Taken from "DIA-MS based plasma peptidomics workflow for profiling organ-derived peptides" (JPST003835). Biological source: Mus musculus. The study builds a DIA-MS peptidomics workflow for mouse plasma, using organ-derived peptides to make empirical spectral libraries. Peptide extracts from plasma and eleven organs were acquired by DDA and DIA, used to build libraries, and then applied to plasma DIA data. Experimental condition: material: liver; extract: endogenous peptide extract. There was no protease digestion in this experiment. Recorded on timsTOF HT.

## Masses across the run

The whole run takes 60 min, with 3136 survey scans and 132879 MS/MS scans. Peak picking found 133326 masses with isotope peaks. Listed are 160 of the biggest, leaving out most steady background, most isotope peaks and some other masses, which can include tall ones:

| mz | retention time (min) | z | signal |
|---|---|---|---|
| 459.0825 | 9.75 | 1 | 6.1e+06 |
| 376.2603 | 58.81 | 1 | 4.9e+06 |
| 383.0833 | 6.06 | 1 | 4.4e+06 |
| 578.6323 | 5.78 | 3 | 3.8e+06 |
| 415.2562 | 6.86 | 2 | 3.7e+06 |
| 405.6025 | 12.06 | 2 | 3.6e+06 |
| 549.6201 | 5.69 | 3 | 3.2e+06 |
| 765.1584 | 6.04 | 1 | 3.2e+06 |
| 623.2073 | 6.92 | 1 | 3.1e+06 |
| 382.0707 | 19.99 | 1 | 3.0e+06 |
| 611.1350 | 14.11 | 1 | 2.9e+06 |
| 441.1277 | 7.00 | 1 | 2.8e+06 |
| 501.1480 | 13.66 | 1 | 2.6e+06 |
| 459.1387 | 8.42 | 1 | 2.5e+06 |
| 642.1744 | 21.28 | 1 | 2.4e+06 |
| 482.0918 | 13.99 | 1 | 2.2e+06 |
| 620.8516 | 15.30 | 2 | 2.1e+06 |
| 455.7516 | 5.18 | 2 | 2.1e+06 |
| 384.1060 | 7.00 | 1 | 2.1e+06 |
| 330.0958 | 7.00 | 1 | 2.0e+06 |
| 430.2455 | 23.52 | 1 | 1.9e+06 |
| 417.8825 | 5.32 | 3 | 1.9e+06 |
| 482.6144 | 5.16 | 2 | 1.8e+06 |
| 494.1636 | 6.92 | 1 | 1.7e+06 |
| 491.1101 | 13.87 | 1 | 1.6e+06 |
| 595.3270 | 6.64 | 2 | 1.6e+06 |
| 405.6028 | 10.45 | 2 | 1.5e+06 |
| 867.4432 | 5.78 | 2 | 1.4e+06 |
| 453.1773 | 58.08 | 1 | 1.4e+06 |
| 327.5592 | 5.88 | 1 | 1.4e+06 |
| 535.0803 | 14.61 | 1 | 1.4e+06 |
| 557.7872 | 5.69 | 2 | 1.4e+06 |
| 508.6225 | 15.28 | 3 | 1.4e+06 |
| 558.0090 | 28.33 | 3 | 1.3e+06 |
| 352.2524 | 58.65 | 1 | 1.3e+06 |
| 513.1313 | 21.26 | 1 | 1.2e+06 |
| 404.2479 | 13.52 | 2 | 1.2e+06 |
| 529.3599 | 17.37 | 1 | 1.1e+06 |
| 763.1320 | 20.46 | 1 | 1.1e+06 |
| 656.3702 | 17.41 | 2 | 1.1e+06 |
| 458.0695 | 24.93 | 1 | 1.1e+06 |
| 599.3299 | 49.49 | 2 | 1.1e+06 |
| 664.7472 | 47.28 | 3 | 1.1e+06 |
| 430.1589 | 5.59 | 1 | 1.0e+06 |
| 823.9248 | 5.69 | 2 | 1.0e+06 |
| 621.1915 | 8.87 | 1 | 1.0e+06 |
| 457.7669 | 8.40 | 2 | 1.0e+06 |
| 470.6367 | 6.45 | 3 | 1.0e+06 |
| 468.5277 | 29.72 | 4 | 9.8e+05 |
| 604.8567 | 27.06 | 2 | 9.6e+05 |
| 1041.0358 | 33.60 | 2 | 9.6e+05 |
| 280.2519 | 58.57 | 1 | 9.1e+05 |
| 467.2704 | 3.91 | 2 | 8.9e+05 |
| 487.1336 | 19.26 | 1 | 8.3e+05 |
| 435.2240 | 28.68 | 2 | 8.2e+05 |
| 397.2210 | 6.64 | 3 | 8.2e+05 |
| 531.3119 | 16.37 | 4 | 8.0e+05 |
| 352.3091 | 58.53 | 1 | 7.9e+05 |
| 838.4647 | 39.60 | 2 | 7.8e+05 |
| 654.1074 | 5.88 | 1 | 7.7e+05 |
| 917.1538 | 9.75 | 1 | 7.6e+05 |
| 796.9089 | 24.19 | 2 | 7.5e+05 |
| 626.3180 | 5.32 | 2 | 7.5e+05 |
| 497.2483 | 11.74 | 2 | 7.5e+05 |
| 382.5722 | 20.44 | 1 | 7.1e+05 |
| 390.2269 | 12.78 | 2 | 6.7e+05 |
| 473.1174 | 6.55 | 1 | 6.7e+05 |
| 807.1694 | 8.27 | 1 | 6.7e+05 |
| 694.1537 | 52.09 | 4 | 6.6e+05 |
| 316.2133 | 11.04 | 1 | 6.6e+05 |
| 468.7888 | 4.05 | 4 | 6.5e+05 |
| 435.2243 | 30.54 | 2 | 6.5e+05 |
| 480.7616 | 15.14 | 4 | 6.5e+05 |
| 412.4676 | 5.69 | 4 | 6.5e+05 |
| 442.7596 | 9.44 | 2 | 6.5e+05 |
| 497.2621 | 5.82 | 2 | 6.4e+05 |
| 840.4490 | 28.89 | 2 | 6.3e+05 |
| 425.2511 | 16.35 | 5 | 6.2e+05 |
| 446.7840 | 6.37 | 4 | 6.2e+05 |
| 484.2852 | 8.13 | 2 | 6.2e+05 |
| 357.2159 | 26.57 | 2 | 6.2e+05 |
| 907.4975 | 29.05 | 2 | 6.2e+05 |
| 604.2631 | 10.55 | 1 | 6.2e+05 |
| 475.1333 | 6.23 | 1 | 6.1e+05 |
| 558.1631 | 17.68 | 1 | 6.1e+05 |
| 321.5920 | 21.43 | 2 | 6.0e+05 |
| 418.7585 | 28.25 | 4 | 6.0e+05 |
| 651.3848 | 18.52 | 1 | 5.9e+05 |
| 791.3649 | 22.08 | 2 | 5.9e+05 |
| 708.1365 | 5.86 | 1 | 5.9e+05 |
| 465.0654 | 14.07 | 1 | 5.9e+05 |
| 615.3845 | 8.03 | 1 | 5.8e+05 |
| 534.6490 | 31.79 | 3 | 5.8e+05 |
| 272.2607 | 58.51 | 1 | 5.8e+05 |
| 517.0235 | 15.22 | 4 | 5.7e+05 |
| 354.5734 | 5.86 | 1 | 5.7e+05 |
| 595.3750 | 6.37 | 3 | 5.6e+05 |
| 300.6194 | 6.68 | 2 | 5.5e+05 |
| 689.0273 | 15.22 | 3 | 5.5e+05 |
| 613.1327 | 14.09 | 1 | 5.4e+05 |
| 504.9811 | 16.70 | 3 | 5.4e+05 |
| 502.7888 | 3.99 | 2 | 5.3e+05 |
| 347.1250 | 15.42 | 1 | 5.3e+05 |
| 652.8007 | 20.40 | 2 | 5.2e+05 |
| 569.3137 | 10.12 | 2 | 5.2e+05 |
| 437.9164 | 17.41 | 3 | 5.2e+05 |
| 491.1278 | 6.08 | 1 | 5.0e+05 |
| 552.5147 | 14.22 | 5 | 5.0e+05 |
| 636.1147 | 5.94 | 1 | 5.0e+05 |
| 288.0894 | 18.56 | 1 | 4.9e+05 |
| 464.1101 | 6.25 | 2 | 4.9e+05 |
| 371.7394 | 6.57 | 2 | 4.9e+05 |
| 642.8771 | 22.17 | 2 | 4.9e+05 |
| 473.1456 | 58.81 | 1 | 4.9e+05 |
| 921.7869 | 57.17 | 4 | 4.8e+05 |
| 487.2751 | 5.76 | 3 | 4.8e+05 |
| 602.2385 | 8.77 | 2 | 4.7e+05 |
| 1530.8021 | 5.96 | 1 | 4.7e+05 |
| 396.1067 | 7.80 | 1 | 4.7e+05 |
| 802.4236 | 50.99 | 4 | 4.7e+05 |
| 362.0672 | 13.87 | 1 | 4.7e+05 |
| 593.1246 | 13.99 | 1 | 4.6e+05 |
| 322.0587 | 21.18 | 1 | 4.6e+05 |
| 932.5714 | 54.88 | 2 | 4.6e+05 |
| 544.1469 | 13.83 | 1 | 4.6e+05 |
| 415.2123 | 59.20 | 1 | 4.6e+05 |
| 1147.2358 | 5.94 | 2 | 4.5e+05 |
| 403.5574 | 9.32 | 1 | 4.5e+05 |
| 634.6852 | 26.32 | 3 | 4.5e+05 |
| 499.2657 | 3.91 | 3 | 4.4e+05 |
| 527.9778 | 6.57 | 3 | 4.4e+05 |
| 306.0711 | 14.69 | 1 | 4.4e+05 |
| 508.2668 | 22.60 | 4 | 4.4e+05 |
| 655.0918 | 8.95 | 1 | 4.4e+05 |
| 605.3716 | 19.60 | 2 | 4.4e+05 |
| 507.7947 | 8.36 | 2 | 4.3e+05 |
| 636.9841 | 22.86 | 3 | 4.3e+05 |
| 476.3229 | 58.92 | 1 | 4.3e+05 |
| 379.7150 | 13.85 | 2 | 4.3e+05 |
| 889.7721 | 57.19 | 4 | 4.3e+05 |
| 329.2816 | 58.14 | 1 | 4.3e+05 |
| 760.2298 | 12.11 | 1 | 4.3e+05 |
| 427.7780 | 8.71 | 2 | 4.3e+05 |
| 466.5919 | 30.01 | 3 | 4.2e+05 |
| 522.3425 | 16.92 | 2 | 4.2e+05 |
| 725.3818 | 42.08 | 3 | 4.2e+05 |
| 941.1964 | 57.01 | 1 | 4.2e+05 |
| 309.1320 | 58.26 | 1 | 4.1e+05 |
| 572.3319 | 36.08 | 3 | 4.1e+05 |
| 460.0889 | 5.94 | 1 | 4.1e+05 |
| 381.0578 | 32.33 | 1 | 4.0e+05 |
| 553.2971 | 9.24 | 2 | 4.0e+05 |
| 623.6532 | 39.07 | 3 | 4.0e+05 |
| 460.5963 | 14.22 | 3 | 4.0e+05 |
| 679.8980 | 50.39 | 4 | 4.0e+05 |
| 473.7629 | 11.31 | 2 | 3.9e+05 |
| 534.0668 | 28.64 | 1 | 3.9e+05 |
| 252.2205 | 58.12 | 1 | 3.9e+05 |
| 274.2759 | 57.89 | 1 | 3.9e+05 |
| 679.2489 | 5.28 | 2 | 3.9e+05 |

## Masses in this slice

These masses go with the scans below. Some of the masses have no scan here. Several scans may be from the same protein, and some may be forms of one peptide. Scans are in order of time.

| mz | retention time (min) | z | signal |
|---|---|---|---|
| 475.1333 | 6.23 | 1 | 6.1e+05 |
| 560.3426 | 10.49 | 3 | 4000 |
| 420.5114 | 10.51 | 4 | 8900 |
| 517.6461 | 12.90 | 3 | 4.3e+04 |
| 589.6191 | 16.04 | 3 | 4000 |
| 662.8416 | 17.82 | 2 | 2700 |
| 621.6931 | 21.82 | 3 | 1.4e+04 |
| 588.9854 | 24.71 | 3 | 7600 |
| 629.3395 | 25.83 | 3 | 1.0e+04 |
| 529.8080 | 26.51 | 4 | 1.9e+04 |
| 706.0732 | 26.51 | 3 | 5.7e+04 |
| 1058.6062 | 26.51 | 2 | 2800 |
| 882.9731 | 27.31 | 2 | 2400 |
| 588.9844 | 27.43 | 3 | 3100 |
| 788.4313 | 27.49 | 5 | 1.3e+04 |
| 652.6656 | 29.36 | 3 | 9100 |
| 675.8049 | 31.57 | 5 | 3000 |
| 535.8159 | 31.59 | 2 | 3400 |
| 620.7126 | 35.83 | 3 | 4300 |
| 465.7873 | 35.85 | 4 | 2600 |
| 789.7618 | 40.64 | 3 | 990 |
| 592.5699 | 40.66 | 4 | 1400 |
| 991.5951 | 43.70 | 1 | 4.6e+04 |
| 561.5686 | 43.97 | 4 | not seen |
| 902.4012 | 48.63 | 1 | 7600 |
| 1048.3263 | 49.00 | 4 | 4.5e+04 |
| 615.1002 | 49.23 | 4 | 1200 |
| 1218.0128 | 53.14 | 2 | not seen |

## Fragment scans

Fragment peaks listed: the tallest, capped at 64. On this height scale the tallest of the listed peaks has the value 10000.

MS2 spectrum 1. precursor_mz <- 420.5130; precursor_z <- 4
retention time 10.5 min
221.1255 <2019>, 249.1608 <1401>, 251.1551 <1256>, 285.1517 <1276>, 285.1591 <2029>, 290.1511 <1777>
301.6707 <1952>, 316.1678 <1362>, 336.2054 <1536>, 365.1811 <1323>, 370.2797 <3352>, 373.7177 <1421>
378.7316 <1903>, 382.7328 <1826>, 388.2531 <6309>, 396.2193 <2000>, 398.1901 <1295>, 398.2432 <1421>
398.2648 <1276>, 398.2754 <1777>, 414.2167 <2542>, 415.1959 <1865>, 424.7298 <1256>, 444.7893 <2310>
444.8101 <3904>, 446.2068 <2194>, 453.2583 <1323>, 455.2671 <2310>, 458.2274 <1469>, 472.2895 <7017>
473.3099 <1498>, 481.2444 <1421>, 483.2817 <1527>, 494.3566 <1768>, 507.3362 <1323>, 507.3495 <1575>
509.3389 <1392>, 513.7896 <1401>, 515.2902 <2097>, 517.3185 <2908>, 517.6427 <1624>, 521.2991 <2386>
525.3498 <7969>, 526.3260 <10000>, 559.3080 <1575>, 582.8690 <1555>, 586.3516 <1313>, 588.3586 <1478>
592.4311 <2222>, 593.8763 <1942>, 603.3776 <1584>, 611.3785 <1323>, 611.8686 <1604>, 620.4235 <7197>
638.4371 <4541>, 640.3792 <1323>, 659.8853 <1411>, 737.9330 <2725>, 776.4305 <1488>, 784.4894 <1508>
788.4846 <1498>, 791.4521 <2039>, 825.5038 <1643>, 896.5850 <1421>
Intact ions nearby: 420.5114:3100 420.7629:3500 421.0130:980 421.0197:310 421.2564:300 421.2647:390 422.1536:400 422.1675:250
Annotation:
y4 525.3498
y5 638.4371
y6^2 388.2531
y7^2 444.7893
y8^2 526.3260
y9^2 582.8690
y10^2 611.3785
y13^3 517.6427
b5 515.2902
b7 791.4521
b7^2 396.2193
b9^2 521.2991
y11-NH3^2 659.8853
b4-NH3^2 221.1255
internal-NGI 285.1591
internal-LKK 370.2797
internal-YLH 414.2167
Proposed peptide: KSKNGIYLHLKKLH
How sure: 99%
Lower-ranked matches: none in contention
Source protein: Cytochrome P450 4A10 (Cyp4a10, O88833)

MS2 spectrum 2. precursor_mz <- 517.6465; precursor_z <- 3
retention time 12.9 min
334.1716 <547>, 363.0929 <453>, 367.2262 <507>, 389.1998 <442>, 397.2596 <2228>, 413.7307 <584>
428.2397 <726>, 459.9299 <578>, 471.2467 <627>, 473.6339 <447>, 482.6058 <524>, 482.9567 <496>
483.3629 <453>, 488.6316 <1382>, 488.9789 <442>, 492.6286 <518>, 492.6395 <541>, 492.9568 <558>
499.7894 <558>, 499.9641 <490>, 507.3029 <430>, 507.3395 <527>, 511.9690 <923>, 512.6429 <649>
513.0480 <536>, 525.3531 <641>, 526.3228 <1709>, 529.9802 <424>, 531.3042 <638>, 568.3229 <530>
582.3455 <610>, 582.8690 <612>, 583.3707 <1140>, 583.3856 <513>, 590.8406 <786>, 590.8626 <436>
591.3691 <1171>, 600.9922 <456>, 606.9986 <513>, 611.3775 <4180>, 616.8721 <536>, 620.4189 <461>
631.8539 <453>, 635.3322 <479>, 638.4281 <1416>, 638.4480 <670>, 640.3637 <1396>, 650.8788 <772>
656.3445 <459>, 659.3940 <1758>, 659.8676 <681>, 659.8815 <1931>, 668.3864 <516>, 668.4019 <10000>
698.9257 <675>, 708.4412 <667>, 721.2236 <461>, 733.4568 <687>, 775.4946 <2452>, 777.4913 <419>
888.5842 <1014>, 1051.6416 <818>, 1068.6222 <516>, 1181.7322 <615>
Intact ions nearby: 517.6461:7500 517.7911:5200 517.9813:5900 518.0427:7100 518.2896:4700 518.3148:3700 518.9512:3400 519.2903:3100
Against scan 1, the neutral mass is about 128.11 Da lighter. Recurring here: scan 1's y4, y5, y8^2, y9^2 and y10^2.
Annotation:
y3 397.2596
y4 525.3531
y5 638.4281
y6 775.4946
y7 888.5842
y8 1051.6416
y8^2 526.3228
y9^2 582.8690
y10^2 611.3775
y11^2 668.4019
y12^3 488.6316
y4-H2O 507.3395
y11-NH3^2 659.8815
p-NH3^3 511.9690
internal-LKKL 483.3629
Proposed peptide: SKNGIYLHLKKLH
How sure: 99%
Lower-ranked matches: none in contention
Source protein: Cytochrome P450 4A10 (Cyp4a10, O88833)

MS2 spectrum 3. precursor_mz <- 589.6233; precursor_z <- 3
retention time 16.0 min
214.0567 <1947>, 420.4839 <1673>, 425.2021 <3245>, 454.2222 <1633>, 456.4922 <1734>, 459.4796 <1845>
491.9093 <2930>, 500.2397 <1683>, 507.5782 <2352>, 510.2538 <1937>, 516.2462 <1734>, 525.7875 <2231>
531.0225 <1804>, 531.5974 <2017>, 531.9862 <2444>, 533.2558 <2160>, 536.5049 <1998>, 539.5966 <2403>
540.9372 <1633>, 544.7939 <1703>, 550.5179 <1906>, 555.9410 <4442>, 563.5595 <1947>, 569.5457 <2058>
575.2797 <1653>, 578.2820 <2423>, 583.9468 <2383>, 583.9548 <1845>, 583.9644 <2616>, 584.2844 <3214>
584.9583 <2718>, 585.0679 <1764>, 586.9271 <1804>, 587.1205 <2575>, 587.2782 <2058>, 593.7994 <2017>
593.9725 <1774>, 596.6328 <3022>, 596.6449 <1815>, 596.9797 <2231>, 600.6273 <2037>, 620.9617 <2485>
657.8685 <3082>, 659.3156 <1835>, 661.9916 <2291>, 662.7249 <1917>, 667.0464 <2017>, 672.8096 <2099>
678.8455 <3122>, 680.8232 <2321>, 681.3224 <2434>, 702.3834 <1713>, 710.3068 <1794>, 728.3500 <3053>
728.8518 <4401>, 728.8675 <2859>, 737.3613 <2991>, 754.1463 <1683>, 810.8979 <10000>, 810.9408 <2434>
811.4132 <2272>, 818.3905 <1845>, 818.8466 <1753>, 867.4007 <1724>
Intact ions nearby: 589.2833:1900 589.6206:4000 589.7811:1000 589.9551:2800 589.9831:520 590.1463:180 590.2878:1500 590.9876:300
Annotation:
y15^3 555.9410
b10^2 533.2558
b13^2 680.8232
b14^2 737.3613
b15^2 810.8979
b14-H2O^2 728.3500
b14-NH3^2 728.8518
p-NH3^3 583.9468
p-NH3^3 isotope 584.2844
b13^2 isotope 681.3224
Proposed peptide: TPKHSLGDNDAHSIFQ
How sure: 85%
Lower-ranked matches: other [15%]
Source protein: Pregnancy zone protein (Pzp, Q61838)

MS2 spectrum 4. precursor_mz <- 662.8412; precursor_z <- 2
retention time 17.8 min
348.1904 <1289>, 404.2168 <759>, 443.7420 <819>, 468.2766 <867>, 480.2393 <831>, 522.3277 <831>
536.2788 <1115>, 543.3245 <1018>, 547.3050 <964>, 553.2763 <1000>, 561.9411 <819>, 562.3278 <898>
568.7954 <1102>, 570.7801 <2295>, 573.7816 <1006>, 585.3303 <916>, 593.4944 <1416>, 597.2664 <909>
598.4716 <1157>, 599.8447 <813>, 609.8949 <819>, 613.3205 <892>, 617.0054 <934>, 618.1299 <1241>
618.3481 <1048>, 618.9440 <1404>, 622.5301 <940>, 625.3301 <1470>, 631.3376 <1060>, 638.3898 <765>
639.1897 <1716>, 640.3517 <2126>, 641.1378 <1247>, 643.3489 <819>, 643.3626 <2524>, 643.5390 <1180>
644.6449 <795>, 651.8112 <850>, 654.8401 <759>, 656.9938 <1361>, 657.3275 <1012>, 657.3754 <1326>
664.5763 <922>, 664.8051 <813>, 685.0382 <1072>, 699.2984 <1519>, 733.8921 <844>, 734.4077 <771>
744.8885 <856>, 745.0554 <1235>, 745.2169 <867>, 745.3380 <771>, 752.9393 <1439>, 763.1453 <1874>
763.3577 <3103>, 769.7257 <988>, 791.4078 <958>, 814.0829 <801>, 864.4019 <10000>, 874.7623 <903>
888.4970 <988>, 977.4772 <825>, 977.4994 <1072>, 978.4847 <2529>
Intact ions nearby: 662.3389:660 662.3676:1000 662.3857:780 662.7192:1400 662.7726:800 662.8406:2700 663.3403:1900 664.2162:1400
Annotation:
y7 763.3577
y8 864.4019
y9 977.4994
y10^2 570.7801
b3 348.1904
b5 562.3278
y7-H2O 745.3380
y9-H2O^2 480.2393
b6-H2O 631.3376
Proposed peptide: LAYLTSESSRPT
How sure: 90%
Lower-ranked matches: none in contention
Source protein: Pregnancy zone protein (Pzp, Q61838)

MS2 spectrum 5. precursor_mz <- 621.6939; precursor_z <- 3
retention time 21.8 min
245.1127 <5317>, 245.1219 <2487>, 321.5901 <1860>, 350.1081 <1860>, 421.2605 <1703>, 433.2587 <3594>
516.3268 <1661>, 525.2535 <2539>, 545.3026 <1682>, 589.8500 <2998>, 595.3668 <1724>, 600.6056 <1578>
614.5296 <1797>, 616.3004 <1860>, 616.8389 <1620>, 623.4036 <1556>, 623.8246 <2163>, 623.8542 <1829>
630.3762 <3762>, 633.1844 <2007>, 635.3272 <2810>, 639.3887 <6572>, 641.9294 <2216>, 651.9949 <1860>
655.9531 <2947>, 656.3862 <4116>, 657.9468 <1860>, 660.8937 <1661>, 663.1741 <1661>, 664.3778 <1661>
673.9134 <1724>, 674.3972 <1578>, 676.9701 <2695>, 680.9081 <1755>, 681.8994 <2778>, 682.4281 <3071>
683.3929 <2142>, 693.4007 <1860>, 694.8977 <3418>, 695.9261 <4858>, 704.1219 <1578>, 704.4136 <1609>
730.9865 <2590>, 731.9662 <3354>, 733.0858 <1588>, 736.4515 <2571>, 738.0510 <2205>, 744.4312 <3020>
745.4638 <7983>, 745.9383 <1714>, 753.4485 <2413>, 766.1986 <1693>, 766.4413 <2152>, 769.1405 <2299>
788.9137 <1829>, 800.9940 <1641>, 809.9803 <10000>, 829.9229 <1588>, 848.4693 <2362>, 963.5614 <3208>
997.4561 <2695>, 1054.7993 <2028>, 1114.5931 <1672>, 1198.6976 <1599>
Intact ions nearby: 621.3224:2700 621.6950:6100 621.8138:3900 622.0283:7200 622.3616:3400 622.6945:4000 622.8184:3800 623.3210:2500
Annotation:
y2 245.1127
b4 421.2605
b6 664.3778
b9 963.5614
b11^2 589.8500
b12^2 639.3887
b13^2 695.9261
b14^2 745.4638
b15^2 809.9803
b12-H2O^2 630.3762
b14-H2O^2 736.4515
Proposed peptide: ALVHKDTVVKSVIVEPE
How sure: 99%
Lower-ranked matches: none in contention
Source protein: Pregnancy zone protein (Pzp, Q61838)

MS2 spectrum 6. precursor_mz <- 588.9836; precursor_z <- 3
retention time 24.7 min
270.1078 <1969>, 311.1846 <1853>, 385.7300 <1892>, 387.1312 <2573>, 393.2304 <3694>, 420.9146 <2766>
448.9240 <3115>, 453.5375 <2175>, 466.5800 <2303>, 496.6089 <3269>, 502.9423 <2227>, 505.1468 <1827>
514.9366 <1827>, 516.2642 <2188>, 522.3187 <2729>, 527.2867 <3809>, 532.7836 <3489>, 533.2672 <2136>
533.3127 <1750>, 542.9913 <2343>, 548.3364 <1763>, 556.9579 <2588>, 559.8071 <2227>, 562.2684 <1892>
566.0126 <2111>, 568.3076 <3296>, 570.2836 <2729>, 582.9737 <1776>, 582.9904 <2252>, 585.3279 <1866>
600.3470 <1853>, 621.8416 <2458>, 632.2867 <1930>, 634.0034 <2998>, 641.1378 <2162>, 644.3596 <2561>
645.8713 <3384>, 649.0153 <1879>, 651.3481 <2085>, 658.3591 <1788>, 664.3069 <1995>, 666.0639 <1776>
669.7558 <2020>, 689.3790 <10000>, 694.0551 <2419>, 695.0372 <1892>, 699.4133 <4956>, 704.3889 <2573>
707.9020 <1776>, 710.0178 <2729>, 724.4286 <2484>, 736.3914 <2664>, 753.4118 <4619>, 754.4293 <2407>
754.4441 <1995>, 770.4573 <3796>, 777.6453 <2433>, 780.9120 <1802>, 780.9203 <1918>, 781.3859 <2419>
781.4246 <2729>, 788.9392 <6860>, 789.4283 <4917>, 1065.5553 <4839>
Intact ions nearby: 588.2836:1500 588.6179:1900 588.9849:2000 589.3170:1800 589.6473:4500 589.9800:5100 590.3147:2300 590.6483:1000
Annotation:
y6 699.4133
y7 770.4573
y7^2 385.7300
y9^2 532.7836
y11^2 645.8713
y12^2 689.3790
y13^2 753.4118
y14^2 788.9392
b6-H2O 570.2836
p-H2O^3 582.9737
Proposed peptide: TSAQSILFM[Oxidation]AKVNNPK
How sure: 90%
Lower-ranked matches: none in contention
Source protein: Serine protease inhibitor A3K (Serpina3k, P07759)

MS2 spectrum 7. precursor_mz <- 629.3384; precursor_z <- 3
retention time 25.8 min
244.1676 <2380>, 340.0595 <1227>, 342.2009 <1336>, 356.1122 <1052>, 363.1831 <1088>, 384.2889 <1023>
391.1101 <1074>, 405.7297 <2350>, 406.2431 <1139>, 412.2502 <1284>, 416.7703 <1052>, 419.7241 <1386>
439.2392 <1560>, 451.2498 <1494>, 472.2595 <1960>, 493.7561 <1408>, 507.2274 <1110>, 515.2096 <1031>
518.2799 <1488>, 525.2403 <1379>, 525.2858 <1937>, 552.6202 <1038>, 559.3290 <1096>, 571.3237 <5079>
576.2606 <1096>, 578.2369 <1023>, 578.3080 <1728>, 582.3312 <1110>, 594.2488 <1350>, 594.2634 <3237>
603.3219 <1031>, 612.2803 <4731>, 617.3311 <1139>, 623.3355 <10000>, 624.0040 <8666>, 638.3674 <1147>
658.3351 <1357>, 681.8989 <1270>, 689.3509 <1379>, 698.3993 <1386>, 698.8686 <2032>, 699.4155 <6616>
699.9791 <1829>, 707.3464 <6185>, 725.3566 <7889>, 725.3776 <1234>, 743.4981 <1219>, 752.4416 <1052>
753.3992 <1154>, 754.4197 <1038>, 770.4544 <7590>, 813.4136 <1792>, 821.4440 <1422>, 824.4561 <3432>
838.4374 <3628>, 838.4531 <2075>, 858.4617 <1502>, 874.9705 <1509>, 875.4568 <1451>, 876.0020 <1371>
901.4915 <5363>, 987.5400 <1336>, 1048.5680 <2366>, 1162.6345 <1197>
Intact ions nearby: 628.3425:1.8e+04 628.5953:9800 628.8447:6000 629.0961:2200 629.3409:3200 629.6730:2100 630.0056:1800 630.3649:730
Annotation:
y2 244.1676
y4 472.2595
y5 571.3237
y6 699.4155
y7 770.4544
y8 901.4915
y8^2 451.2498
y9 1048.5680
y15^2 824.4561
y16^2 874.9705
b5 525.2403
b6 612.2803
b7 725.3566
b7^2 363.1831
b8 838.4374
b8^2 419.7241
b12^2 658.3351
b5-H2O 507.2274
b6-H2O 594.2634
b7-H2O 707.3464
b13-H2O^2 698.8686
b15-NH3^2 813.4136
p-H2O^3 623.3355
Proposed peptide: HTSAQSILFMAKVNNPK
How sure: 99%
Lower-ranked matches: none in contention
Source protein: Serine protease inhibitor A3K (Serpina3k, P07759)

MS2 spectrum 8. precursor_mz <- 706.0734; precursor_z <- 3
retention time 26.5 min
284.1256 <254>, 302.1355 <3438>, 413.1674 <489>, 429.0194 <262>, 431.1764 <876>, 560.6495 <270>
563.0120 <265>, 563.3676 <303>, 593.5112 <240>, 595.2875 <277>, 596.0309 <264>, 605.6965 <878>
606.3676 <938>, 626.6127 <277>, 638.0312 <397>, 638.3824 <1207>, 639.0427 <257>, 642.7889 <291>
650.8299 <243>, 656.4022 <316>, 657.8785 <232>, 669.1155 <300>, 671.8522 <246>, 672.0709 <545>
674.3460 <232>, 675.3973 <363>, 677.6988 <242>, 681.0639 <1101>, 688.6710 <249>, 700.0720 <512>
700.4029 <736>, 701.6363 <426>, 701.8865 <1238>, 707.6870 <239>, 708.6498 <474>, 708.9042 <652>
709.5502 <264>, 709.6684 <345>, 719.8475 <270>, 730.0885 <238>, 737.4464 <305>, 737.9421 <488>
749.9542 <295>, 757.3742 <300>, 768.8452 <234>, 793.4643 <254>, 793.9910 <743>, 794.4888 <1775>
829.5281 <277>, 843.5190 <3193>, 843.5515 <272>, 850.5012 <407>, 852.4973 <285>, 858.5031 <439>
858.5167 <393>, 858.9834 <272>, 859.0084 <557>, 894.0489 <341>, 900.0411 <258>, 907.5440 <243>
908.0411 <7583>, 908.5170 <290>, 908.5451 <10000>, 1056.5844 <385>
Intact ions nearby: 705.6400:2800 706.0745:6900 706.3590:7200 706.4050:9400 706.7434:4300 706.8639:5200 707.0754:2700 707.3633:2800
Annotation:
y3 302.1355
y4 431.1764
y10 1056.5844
b14^2 737.4464
b15^2 793.9910
b16^2 843.5190
b17^2 908.0411
y3-H2O 284.1256
y4-H2O 413.1674
p-H2O^3 700.0720
p-NH3^3 700.4029
b14^2 isotope 737.9421
b17^2 isotope 908.5451
Proposed peptide: VPALVHKDTVVKSVIVEPEG
How sure: 90%
Lower-ranked matches: none in contention
Source protein: Pregnancy zone protein (Pzp, Q61838)

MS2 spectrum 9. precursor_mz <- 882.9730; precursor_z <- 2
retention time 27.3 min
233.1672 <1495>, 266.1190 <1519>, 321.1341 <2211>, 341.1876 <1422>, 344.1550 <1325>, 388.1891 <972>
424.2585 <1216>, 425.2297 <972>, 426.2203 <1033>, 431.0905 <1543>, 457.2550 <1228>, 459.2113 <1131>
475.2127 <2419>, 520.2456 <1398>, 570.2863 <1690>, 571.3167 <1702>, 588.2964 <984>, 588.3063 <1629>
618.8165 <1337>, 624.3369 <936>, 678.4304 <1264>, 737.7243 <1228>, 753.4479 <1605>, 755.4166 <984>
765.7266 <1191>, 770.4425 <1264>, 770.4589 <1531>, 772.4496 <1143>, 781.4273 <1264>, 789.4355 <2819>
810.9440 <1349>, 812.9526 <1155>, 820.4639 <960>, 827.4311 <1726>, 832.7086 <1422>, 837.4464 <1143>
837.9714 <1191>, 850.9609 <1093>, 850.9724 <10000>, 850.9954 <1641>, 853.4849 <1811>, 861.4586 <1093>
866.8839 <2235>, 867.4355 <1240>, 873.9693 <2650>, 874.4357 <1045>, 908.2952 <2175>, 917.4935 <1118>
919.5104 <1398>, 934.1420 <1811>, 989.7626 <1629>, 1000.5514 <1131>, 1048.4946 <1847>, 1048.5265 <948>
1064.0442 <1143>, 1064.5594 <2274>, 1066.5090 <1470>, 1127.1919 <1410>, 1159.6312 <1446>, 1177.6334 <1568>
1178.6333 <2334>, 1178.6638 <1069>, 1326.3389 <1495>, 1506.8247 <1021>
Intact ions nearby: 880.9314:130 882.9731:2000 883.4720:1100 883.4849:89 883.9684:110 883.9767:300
Annotation:
y5 571.3167
y7 770.4589
y8 917.4935
y9 1064.5594
y10 1177.6334
b4 388.1891
b5 475.2127
b6 588.2964
b10 1066.5090
y3-NH3 341.1876
y8-CH4SO 853.4849
y9-CH4SO 1000.5514
b6-H2O 570.2863
b10-H2O 1048.5265
p-CH4SO^2 850.9724
p-H2O^2 873.9693
Proposed peptide: TSAQSILFM[Oxidation]AKVNNPK
How sure: 99%
Lower-ranked matches: none in contention
Source protein: Serine protease inhibitor A3K (Serpina3k, P07759)

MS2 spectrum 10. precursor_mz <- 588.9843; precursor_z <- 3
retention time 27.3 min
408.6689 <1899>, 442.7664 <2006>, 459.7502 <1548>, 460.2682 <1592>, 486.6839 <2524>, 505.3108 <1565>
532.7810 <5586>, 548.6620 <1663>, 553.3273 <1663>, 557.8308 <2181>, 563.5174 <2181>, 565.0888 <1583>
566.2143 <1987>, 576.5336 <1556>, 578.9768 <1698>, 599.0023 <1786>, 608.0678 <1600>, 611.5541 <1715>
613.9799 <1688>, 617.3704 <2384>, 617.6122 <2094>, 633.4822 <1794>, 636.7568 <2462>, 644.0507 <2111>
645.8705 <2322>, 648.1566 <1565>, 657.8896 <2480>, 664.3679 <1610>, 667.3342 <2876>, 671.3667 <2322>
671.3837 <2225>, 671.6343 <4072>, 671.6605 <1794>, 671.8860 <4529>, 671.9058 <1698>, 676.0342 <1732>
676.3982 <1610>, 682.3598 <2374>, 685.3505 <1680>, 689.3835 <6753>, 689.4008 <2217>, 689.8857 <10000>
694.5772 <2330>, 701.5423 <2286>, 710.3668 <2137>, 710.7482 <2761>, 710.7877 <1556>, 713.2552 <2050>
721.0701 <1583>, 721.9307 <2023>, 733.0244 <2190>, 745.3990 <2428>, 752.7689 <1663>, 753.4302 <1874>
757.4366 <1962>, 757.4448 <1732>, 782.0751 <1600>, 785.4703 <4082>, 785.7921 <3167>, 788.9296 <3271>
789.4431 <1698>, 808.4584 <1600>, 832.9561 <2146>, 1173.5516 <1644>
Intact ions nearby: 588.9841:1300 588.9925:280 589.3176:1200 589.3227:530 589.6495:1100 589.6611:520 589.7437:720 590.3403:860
Same precursor as scan 6, but 3 min later. Recurring here: that scan's y9^2, y11^2, y12^2 and y14^2.
Annotation:
y9^2 532.7810
y11^2 645.8705
y12^2 689.3835
y14^2 788.9296
y7-NH3 753.4302
y12^2 isotope 689.8857
Proposed peptide: TSAQSILFM[Oxidation]AKVNNPK
How sure: 90%
Lower-ranked matches: none in contention
Source protein: Serine protease inhibitor A3K (Serpina3k, P07759)

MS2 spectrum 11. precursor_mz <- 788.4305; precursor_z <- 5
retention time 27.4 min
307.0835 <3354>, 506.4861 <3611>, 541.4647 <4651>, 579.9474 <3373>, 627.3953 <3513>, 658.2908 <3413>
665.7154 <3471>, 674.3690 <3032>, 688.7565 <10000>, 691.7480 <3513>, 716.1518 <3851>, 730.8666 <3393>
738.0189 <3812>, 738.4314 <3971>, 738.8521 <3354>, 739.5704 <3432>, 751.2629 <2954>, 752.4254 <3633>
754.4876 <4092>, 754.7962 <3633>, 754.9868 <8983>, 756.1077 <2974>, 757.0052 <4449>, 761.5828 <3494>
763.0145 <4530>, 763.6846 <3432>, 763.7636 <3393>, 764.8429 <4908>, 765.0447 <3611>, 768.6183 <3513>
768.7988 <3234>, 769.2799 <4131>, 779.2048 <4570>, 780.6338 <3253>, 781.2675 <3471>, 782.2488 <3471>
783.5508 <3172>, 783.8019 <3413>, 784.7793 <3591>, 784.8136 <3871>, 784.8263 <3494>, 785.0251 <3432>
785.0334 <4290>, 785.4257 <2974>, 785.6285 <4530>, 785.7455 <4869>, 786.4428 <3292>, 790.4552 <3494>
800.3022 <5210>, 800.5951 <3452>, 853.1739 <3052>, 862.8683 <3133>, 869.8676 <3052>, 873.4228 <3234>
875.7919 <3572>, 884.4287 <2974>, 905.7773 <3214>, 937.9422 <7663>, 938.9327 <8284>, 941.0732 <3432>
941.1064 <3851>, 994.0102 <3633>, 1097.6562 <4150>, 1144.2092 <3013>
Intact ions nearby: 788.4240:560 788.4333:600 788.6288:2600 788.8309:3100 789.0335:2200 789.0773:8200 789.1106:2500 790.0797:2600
Annotation: -
Proposed peptide: unidentified

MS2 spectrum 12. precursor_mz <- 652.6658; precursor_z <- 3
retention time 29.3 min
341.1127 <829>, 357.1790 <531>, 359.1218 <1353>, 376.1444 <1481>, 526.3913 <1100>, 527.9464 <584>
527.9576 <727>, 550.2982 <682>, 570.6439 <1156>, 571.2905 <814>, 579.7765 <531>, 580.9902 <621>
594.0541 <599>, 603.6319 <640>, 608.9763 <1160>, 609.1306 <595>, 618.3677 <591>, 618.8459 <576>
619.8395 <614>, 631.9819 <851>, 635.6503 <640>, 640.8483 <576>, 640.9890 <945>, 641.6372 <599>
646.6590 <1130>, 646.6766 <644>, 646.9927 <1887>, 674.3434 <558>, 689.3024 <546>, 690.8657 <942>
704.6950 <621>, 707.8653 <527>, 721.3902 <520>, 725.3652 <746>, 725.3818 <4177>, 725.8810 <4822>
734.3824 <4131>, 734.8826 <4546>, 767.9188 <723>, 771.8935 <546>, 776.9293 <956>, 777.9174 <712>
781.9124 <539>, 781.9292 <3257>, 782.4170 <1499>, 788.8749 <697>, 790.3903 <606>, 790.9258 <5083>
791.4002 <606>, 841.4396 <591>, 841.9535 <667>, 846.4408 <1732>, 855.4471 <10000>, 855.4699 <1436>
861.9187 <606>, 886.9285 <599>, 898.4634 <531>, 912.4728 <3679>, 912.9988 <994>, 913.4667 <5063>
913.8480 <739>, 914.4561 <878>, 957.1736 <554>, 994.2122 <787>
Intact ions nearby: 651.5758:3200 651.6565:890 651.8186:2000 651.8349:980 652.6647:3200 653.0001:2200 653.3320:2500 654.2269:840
Annotation:
y3 376.1444
b11^2 618.8459
b13^2 690.8657
b14^2 734.3824
b15^2 790.9258
b16^2 855.4471
b17^2 912.4728
y3-NH3 359.1218
y15-NH3^2 788.8749
y16-H2O^2 861.9187
b14-H2O^2 725.3818
b14-NH3^2 725.8810
b15-H2O^2 781.9124
b15-NH3^2 782.4170
b16-H2O^2 846.4408
p-H2O^3 646.6590
p-NH3^3 646.9927
internal-LEN 357.1790
b14^2 isotope 734.8826
Proposed peptide: SKFGIRTPFTTSGSLENN
How sure: 90%
Lower-ranked matches: none in contention
Source protein: Cysteine dioxygenase type 1 (Cdo1, P60334)

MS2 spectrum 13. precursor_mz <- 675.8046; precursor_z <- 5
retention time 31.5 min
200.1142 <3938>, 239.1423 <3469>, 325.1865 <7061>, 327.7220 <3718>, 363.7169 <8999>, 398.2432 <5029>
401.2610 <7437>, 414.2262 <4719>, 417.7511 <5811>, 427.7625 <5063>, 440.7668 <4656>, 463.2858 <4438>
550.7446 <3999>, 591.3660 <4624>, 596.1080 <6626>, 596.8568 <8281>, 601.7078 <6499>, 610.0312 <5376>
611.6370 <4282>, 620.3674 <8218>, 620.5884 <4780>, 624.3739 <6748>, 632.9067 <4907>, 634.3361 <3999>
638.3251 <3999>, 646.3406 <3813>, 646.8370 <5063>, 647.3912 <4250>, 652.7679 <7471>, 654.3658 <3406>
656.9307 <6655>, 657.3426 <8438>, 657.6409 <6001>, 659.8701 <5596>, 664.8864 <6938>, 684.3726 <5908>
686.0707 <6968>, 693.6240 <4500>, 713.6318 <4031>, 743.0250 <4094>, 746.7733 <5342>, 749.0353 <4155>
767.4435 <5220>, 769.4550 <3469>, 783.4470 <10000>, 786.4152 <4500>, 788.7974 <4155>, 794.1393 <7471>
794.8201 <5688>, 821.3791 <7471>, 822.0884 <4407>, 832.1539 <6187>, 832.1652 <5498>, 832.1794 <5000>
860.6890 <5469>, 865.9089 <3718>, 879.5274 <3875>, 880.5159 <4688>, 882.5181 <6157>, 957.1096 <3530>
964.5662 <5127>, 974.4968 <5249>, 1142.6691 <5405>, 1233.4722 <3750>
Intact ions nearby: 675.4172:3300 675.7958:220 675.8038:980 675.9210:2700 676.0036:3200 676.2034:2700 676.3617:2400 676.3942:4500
Annotation: -
Proposed peptide: none found

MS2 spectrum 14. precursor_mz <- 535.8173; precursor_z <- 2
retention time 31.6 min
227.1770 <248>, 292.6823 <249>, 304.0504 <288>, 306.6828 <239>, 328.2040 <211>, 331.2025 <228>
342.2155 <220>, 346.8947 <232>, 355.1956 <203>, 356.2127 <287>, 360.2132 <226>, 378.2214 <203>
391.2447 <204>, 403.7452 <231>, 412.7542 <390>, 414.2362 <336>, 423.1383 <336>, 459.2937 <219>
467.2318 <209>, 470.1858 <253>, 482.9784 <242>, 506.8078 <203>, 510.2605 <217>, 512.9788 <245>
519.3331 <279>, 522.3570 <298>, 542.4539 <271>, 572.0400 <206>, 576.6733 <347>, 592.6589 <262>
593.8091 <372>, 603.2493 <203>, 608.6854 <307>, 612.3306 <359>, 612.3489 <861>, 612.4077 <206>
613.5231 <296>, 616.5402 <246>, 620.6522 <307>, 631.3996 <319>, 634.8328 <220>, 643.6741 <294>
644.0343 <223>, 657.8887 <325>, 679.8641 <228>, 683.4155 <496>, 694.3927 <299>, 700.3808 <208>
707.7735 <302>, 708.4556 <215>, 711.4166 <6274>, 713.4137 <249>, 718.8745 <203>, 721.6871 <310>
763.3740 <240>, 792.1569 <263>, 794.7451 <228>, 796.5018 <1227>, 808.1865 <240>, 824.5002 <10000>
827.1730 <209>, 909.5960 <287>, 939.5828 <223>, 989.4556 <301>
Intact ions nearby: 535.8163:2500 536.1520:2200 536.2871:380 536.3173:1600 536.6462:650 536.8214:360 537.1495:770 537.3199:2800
Annotation: -
Proposed peptide: no reliable match

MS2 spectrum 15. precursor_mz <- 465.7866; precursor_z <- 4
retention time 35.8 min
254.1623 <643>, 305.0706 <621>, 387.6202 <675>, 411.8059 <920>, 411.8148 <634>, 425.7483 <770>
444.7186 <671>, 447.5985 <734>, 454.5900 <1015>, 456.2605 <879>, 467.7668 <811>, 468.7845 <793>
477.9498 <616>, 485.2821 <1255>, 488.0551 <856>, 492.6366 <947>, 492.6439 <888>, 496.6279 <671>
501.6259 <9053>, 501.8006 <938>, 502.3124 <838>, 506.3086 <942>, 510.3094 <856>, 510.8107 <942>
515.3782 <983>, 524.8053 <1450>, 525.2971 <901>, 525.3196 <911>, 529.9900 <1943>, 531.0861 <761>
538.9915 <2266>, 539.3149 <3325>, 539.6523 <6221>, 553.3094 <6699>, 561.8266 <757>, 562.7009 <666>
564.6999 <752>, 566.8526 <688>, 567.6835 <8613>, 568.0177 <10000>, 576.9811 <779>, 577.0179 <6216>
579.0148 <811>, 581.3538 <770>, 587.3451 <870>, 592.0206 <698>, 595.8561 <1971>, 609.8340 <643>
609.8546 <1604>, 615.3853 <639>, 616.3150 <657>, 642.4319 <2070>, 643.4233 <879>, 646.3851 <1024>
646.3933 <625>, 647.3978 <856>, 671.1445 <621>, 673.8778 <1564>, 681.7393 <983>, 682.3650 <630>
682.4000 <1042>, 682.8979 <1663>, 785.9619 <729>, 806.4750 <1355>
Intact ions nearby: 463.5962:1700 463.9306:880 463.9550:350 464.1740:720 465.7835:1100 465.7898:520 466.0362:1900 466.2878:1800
Annotation:
y5 642.4319
y11^2 646.3933
b4 456.2605
b9^2 524.8053
b10^2 553.3094
b11^2 609.8546
b12^2 673.8778
b13^3 501.6259
b14^3 539.3149
b15^3 577.0179
y9-H2O^2 510.8107
b14^3 isotope 539.6523
Proposed peptide: AVRELPRPEGLQRLLL
How sure: 99%
Lower-ranked matches: none in contention
Source protein: Sepiapterin reductase (Spr, Q64105)

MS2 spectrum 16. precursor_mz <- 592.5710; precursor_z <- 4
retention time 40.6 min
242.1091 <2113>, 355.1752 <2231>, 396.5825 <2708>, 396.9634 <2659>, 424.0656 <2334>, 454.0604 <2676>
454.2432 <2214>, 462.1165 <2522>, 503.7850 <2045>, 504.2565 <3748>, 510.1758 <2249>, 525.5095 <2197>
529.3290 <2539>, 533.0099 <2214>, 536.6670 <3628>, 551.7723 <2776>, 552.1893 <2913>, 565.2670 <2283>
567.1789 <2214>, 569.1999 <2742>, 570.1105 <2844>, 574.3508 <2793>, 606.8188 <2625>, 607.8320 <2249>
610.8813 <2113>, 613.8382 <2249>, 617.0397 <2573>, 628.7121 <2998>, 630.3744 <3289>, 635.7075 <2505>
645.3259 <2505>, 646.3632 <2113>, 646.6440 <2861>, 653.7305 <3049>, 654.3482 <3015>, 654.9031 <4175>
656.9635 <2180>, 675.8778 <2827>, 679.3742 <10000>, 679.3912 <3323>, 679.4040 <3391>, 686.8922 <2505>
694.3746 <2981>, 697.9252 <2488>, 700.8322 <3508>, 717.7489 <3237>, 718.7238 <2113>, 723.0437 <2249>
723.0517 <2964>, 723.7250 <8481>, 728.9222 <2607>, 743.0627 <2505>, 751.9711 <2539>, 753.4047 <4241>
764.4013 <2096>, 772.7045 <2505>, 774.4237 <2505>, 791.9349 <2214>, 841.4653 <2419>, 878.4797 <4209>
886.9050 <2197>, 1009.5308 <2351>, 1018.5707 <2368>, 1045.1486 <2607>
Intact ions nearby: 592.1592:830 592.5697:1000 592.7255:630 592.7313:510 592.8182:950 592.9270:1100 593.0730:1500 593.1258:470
Annotation:
y7 878.4797
y8^2 503.7850
y10^2 613.8382
y13^2 791.9349
y14^2 841.4653
y17^2 1018.5707
y17^3 679.3742
y18^3 723.0517
y17-H2O^2 1009.5308
Proposed peptide: TVMPAWVIDKYGKNEVLRFT
How sure: 90%
Lower-ranked matches: none in contention
Source protein: NAD(P)H oxidoreductase RTN4IP1, mitochondrial (Rtn4ip1, Q924D0)

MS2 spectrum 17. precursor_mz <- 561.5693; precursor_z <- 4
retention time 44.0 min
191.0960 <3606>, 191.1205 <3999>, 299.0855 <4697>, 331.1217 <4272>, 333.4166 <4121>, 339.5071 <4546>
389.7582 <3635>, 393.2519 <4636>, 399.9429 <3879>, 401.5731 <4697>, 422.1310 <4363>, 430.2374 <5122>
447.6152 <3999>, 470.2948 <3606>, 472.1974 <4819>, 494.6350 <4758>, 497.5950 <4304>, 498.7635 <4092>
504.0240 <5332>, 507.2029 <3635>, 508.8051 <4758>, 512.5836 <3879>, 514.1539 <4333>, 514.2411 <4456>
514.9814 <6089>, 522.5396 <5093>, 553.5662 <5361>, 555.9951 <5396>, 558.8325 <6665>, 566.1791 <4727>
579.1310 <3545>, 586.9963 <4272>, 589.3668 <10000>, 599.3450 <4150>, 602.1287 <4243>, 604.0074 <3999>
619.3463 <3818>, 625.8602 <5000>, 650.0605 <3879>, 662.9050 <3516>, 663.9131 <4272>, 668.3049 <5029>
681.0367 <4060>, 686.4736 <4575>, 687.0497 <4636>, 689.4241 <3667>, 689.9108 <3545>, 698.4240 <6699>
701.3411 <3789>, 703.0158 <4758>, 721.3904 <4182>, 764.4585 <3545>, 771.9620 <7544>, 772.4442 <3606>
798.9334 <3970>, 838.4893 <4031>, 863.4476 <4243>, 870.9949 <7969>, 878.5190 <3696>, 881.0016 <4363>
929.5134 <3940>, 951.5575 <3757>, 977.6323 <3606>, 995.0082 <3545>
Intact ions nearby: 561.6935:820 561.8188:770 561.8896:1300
Annotation:
y8 977.6323
y10^2 589.3668
y10^3 393.2519
y11^2 662.9050
y12^2 698.4240
y13^2 771.9620
y13^3 514.9814
y15^3 586.9963
y18^3 687.0497
b7 701.3411
y12-H2O^2 689.4241
y12-NH3^2 689.9108
y15-H2O^2 870.9949
Proposed peptide: LASVNTDFAFSLYKKLALKN
How sure: 90%
Lower-ranked matches: none in contention
Source protein: Serine protease inhibitor A3K (Serpina3k, P07759)

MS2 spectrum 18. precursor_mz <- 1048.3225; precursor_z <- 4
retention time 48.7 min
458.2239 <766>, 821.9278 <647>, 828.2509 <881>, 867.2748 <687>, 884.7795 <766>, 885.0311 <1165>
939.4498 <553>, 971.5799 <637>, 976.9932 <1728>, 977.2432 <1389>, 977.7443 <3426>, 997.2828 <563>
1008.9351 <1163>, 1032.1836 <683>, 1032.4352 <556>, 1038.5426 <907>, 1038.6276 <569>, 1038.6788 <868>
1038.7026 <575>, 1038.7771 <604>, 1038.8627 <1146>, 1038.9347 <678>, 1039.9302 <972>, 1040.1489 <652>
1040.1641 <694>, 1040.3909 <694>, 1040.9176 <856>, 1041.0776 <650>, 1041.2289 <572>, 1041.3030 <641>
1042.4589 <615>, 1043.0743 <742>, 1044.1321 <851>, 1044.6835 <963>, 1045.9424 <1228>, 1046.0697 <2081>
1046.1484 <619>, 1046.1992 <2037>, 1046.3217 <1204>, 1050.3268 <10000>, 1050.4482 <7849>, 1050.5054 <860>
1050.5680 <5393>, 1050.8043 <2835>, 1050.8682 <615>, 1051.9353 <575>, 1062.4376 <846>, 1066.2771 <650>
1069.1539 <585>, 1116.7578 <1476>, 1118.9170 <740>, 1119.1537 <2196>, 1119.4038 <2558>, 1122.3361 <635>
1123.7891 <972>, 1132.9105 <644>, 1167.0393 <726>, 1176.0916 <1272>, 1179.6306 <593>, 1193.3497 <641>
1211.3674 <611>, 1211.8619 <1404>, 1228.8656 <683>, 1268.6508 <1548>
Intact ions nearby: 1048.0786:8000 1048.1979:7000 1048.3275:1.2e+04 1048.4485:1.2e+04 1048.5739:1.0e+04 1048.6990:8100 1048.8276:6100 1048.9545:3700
Annotation: -
Proposed peptide: unassigned

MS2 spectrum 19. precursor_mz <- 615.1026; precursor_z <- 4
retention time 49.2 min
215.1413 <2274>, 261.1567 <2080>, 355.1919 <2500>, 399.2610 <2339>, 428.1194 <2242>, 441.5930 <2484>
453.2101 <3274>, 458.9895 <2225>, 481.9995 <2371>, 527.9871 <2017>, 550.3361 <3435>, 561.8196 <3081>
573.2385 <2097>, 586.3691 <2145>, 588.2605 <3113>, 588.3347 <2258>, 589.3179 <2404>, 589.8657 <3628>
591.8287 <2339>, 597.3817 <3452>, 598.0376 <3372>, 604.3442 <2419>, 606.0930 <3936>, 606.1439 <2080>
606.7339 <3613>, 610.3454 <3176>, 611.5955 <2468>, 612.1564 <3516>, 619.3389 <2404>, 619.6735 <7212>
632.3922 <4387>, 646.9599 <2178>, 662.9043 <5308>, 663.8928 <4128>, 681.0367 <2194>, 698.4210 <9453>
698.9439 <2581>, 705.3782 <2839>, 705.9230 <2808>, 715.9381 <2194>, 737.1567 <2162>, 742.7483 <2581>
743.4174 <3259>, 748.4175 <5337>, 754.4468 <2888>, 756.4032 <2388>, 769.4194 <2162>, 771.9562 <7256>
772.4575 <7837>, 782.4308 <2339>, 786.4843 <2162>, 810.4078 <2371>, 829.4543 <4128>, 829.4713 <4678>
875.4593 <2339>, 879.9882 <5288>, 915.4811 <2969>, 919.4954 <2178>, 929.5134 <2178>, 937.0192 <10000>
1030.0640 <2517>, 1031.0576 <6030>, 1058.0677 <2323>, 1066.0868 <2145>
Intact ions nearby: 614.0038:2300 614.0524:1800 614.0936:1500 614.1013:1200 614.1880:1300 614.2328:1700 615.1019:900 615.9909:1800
Compared with scan 17, this peptide measures about 214.13 Da heavier. Recurring here: that scan's y11^2, y12^2 and y13^2. Moved by the same mass: scan 17's b7 to 915.4811 (b9 here).
Annotation:
y2 261.1567
y11^2 662.9043
y12^2 698.4210
y13^2 771.9562
y14^2 829.4713
y15^2 879.9882
y16^2 937.0192
y18^2 1030.0640
y20^3 748.4175
b2 215.1413
b4 399.2610
b9 915.4811
b8-H2O 782.4308
y13^2 isotope 772.4575
Proposed peptide: LTLASVNTDFAFSLYKKLALKN
How sure: 90%
Lower-ranked matches: none in contention
Source protein: Serine protease inhibitor A3K (Serpina3k, P07759)

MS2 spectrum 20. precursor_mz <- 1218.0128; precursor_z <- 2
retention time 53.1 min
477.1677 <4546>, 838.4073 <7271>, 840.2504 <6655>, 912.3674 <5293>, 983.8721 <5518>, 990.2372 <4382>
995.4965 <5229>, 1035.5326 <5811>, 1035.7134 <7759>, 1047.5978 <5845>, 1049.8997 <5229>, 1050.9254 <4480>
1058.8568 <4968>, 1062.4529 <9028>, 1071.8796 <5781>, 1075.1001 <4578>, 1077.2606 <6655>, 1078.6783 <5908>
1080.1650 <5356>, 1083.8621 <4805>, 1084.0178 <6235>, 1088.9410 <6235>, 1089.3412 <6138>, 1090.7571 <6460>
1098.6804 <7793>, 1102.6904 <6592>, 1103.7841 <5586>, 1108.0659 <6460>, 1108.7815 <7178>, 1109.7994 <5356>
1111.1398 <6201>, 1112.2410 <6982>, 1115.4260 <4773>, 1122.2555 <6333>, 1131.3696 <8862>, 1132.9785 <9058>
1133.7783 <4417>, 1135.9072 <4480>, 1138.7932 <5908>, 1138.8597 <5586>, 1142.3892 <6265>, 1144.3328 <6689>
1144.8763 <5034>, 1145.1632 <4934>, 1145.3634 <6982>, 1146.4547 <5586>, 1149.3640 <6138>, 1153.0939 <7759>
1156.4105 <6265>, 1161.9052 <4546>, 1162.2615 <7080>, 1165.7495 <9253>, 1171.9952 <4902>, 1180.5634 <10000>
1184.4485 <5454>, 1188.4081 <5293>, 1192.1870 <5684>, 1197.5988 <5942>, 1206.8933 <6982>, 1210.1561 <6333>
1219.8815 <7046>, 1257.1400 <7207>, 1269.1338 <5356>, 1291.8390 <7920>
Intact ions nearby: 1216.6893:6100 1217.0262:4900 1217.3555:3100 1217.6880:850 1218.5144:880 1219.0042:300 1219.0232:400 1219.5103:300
Annotation:
y7 838.4073
b9 1144.3328
b19-NH3^2 1171.9952
Proposed peptide: [Acetyl]-MEDSMDM[Oxidation]DMSPLRPQNYLFG
How sure: 20%
Lower-ranked matches: [Acetyl]-MEDSM[Oxidation]DMDMSPLRPQNYLFG [20%]; [Acetyl]-MEDSMDMDM[Oxidation]SPLRPQNYLFG [10%]; other [50%]
The doubt is over which residue is modified.
Source protein: Nucleophosmin (Npm1, Q61937), if the peptide is right

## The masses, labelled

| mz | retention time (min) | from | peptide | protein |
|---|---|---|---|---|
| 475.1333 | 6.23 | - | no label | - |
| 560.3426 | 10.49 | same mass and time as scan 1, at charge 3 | KSKNGIYLHLKKLH | Cyp4a10 |
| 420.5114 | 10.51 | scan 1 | KSKNGIYLHLKKLH | Cyp4a10 |
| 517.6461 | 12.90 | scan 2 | SKNGIYLHLKKLH | Cyp4a10 |
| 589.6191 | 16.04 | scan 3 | TPKHSLGDNDAHSIFQ | Pzp |
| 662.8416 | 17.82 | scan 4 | LAYLTSESSRPT | Pzp |
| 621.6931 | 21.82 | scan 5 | ALVHKDTVVKSVIVEPE | Pzp |
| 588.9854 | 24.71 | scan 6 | TSAQSILFM[Oxidation]AKVNNPK | Serpina3k |
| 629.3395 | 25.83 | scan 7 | HTSAQSILFMAKVNNPK | Serpina3k |
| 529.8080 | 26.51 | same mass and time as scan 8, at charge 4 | VPALVHKDTVVKSVIVEPEG | Pzp |
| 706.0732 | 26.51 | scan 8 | VPALVHKDTVVKSVIVEPEG | Pzp |
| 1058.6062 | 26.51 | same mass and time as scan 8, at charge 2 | VPALVHKDTVVKSVIVEPEG | Pzp |
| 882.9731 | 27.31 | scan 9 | TSAQSILFM[Oxidation]AKVNNPK | Serpina3k |
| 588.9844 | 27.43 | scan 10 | TSAQSILFM[Oxidation]AKVNNPK | Serpina3k |
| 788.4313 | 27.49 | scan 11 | no label | - |
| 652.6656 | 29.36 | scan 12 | SKFGIRTPFTTSGSLENN | Cdo1 |
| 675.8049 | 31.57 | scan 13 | no label | - |
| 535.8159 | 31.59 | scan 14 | no label | - |
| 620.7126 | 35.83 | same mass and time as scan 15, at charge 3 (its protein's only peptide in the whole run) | AVRELPRPEGLQRLLL | Spr (rests on one peptide) |
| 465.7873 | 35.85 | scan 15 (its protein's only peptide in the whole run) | AVRELPRPEGLQRLLL | Spr (rests on one peptide) |
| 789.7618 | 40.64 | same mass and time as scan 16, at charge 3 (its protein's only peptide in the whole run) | TVMPAWVIDKYGKNEVLRFT | Rtn4ip1 (rests on one peptide) |
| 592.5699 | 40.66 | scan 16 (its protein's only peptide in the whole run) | TVMPAWVIDKYGKNEVLRFT | Rtn4ip1 (rests on one peptide) |
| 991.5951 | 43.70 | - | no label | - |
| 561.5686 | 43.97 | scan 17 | LASVNTDFAFSLYKKLALKN | Serpina3k |
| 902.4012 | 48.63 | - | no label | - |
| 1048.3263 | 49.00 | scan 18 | no label | - |
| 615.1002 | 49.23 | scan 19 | LTLASVNTDFAFSLYKKLALKN | Serpina3k |
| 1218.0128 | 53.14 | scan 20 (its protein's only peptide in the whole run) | [Acetyl]-MEDSMDM[Oxidation]DMSPLRPQNYLFG (only a guess) | Npm1, if the peptide is right (rests on one peptide) |

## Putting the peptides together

- Scans 1 and 2: 2 peptides of Cytochrome P450 4A10 (Cyp4a10, O88833). These scans cover residues 496-509 of its 509 residues.
- Scans 3, 4, 5 and 8: 4 peptides of Pregnancy zone protein (Pzp, Q61838). These scans cover residues 656-671, 902-921 and 1227-1238 of its 1495 residues.
- Scans 6, 7, 9, 10, 17 and 19: 4 peptides of Serine protease inhibitor A3K (Serpina3k, P07759). These scans cover residues 46-67 and 402-418 of its 418 residues.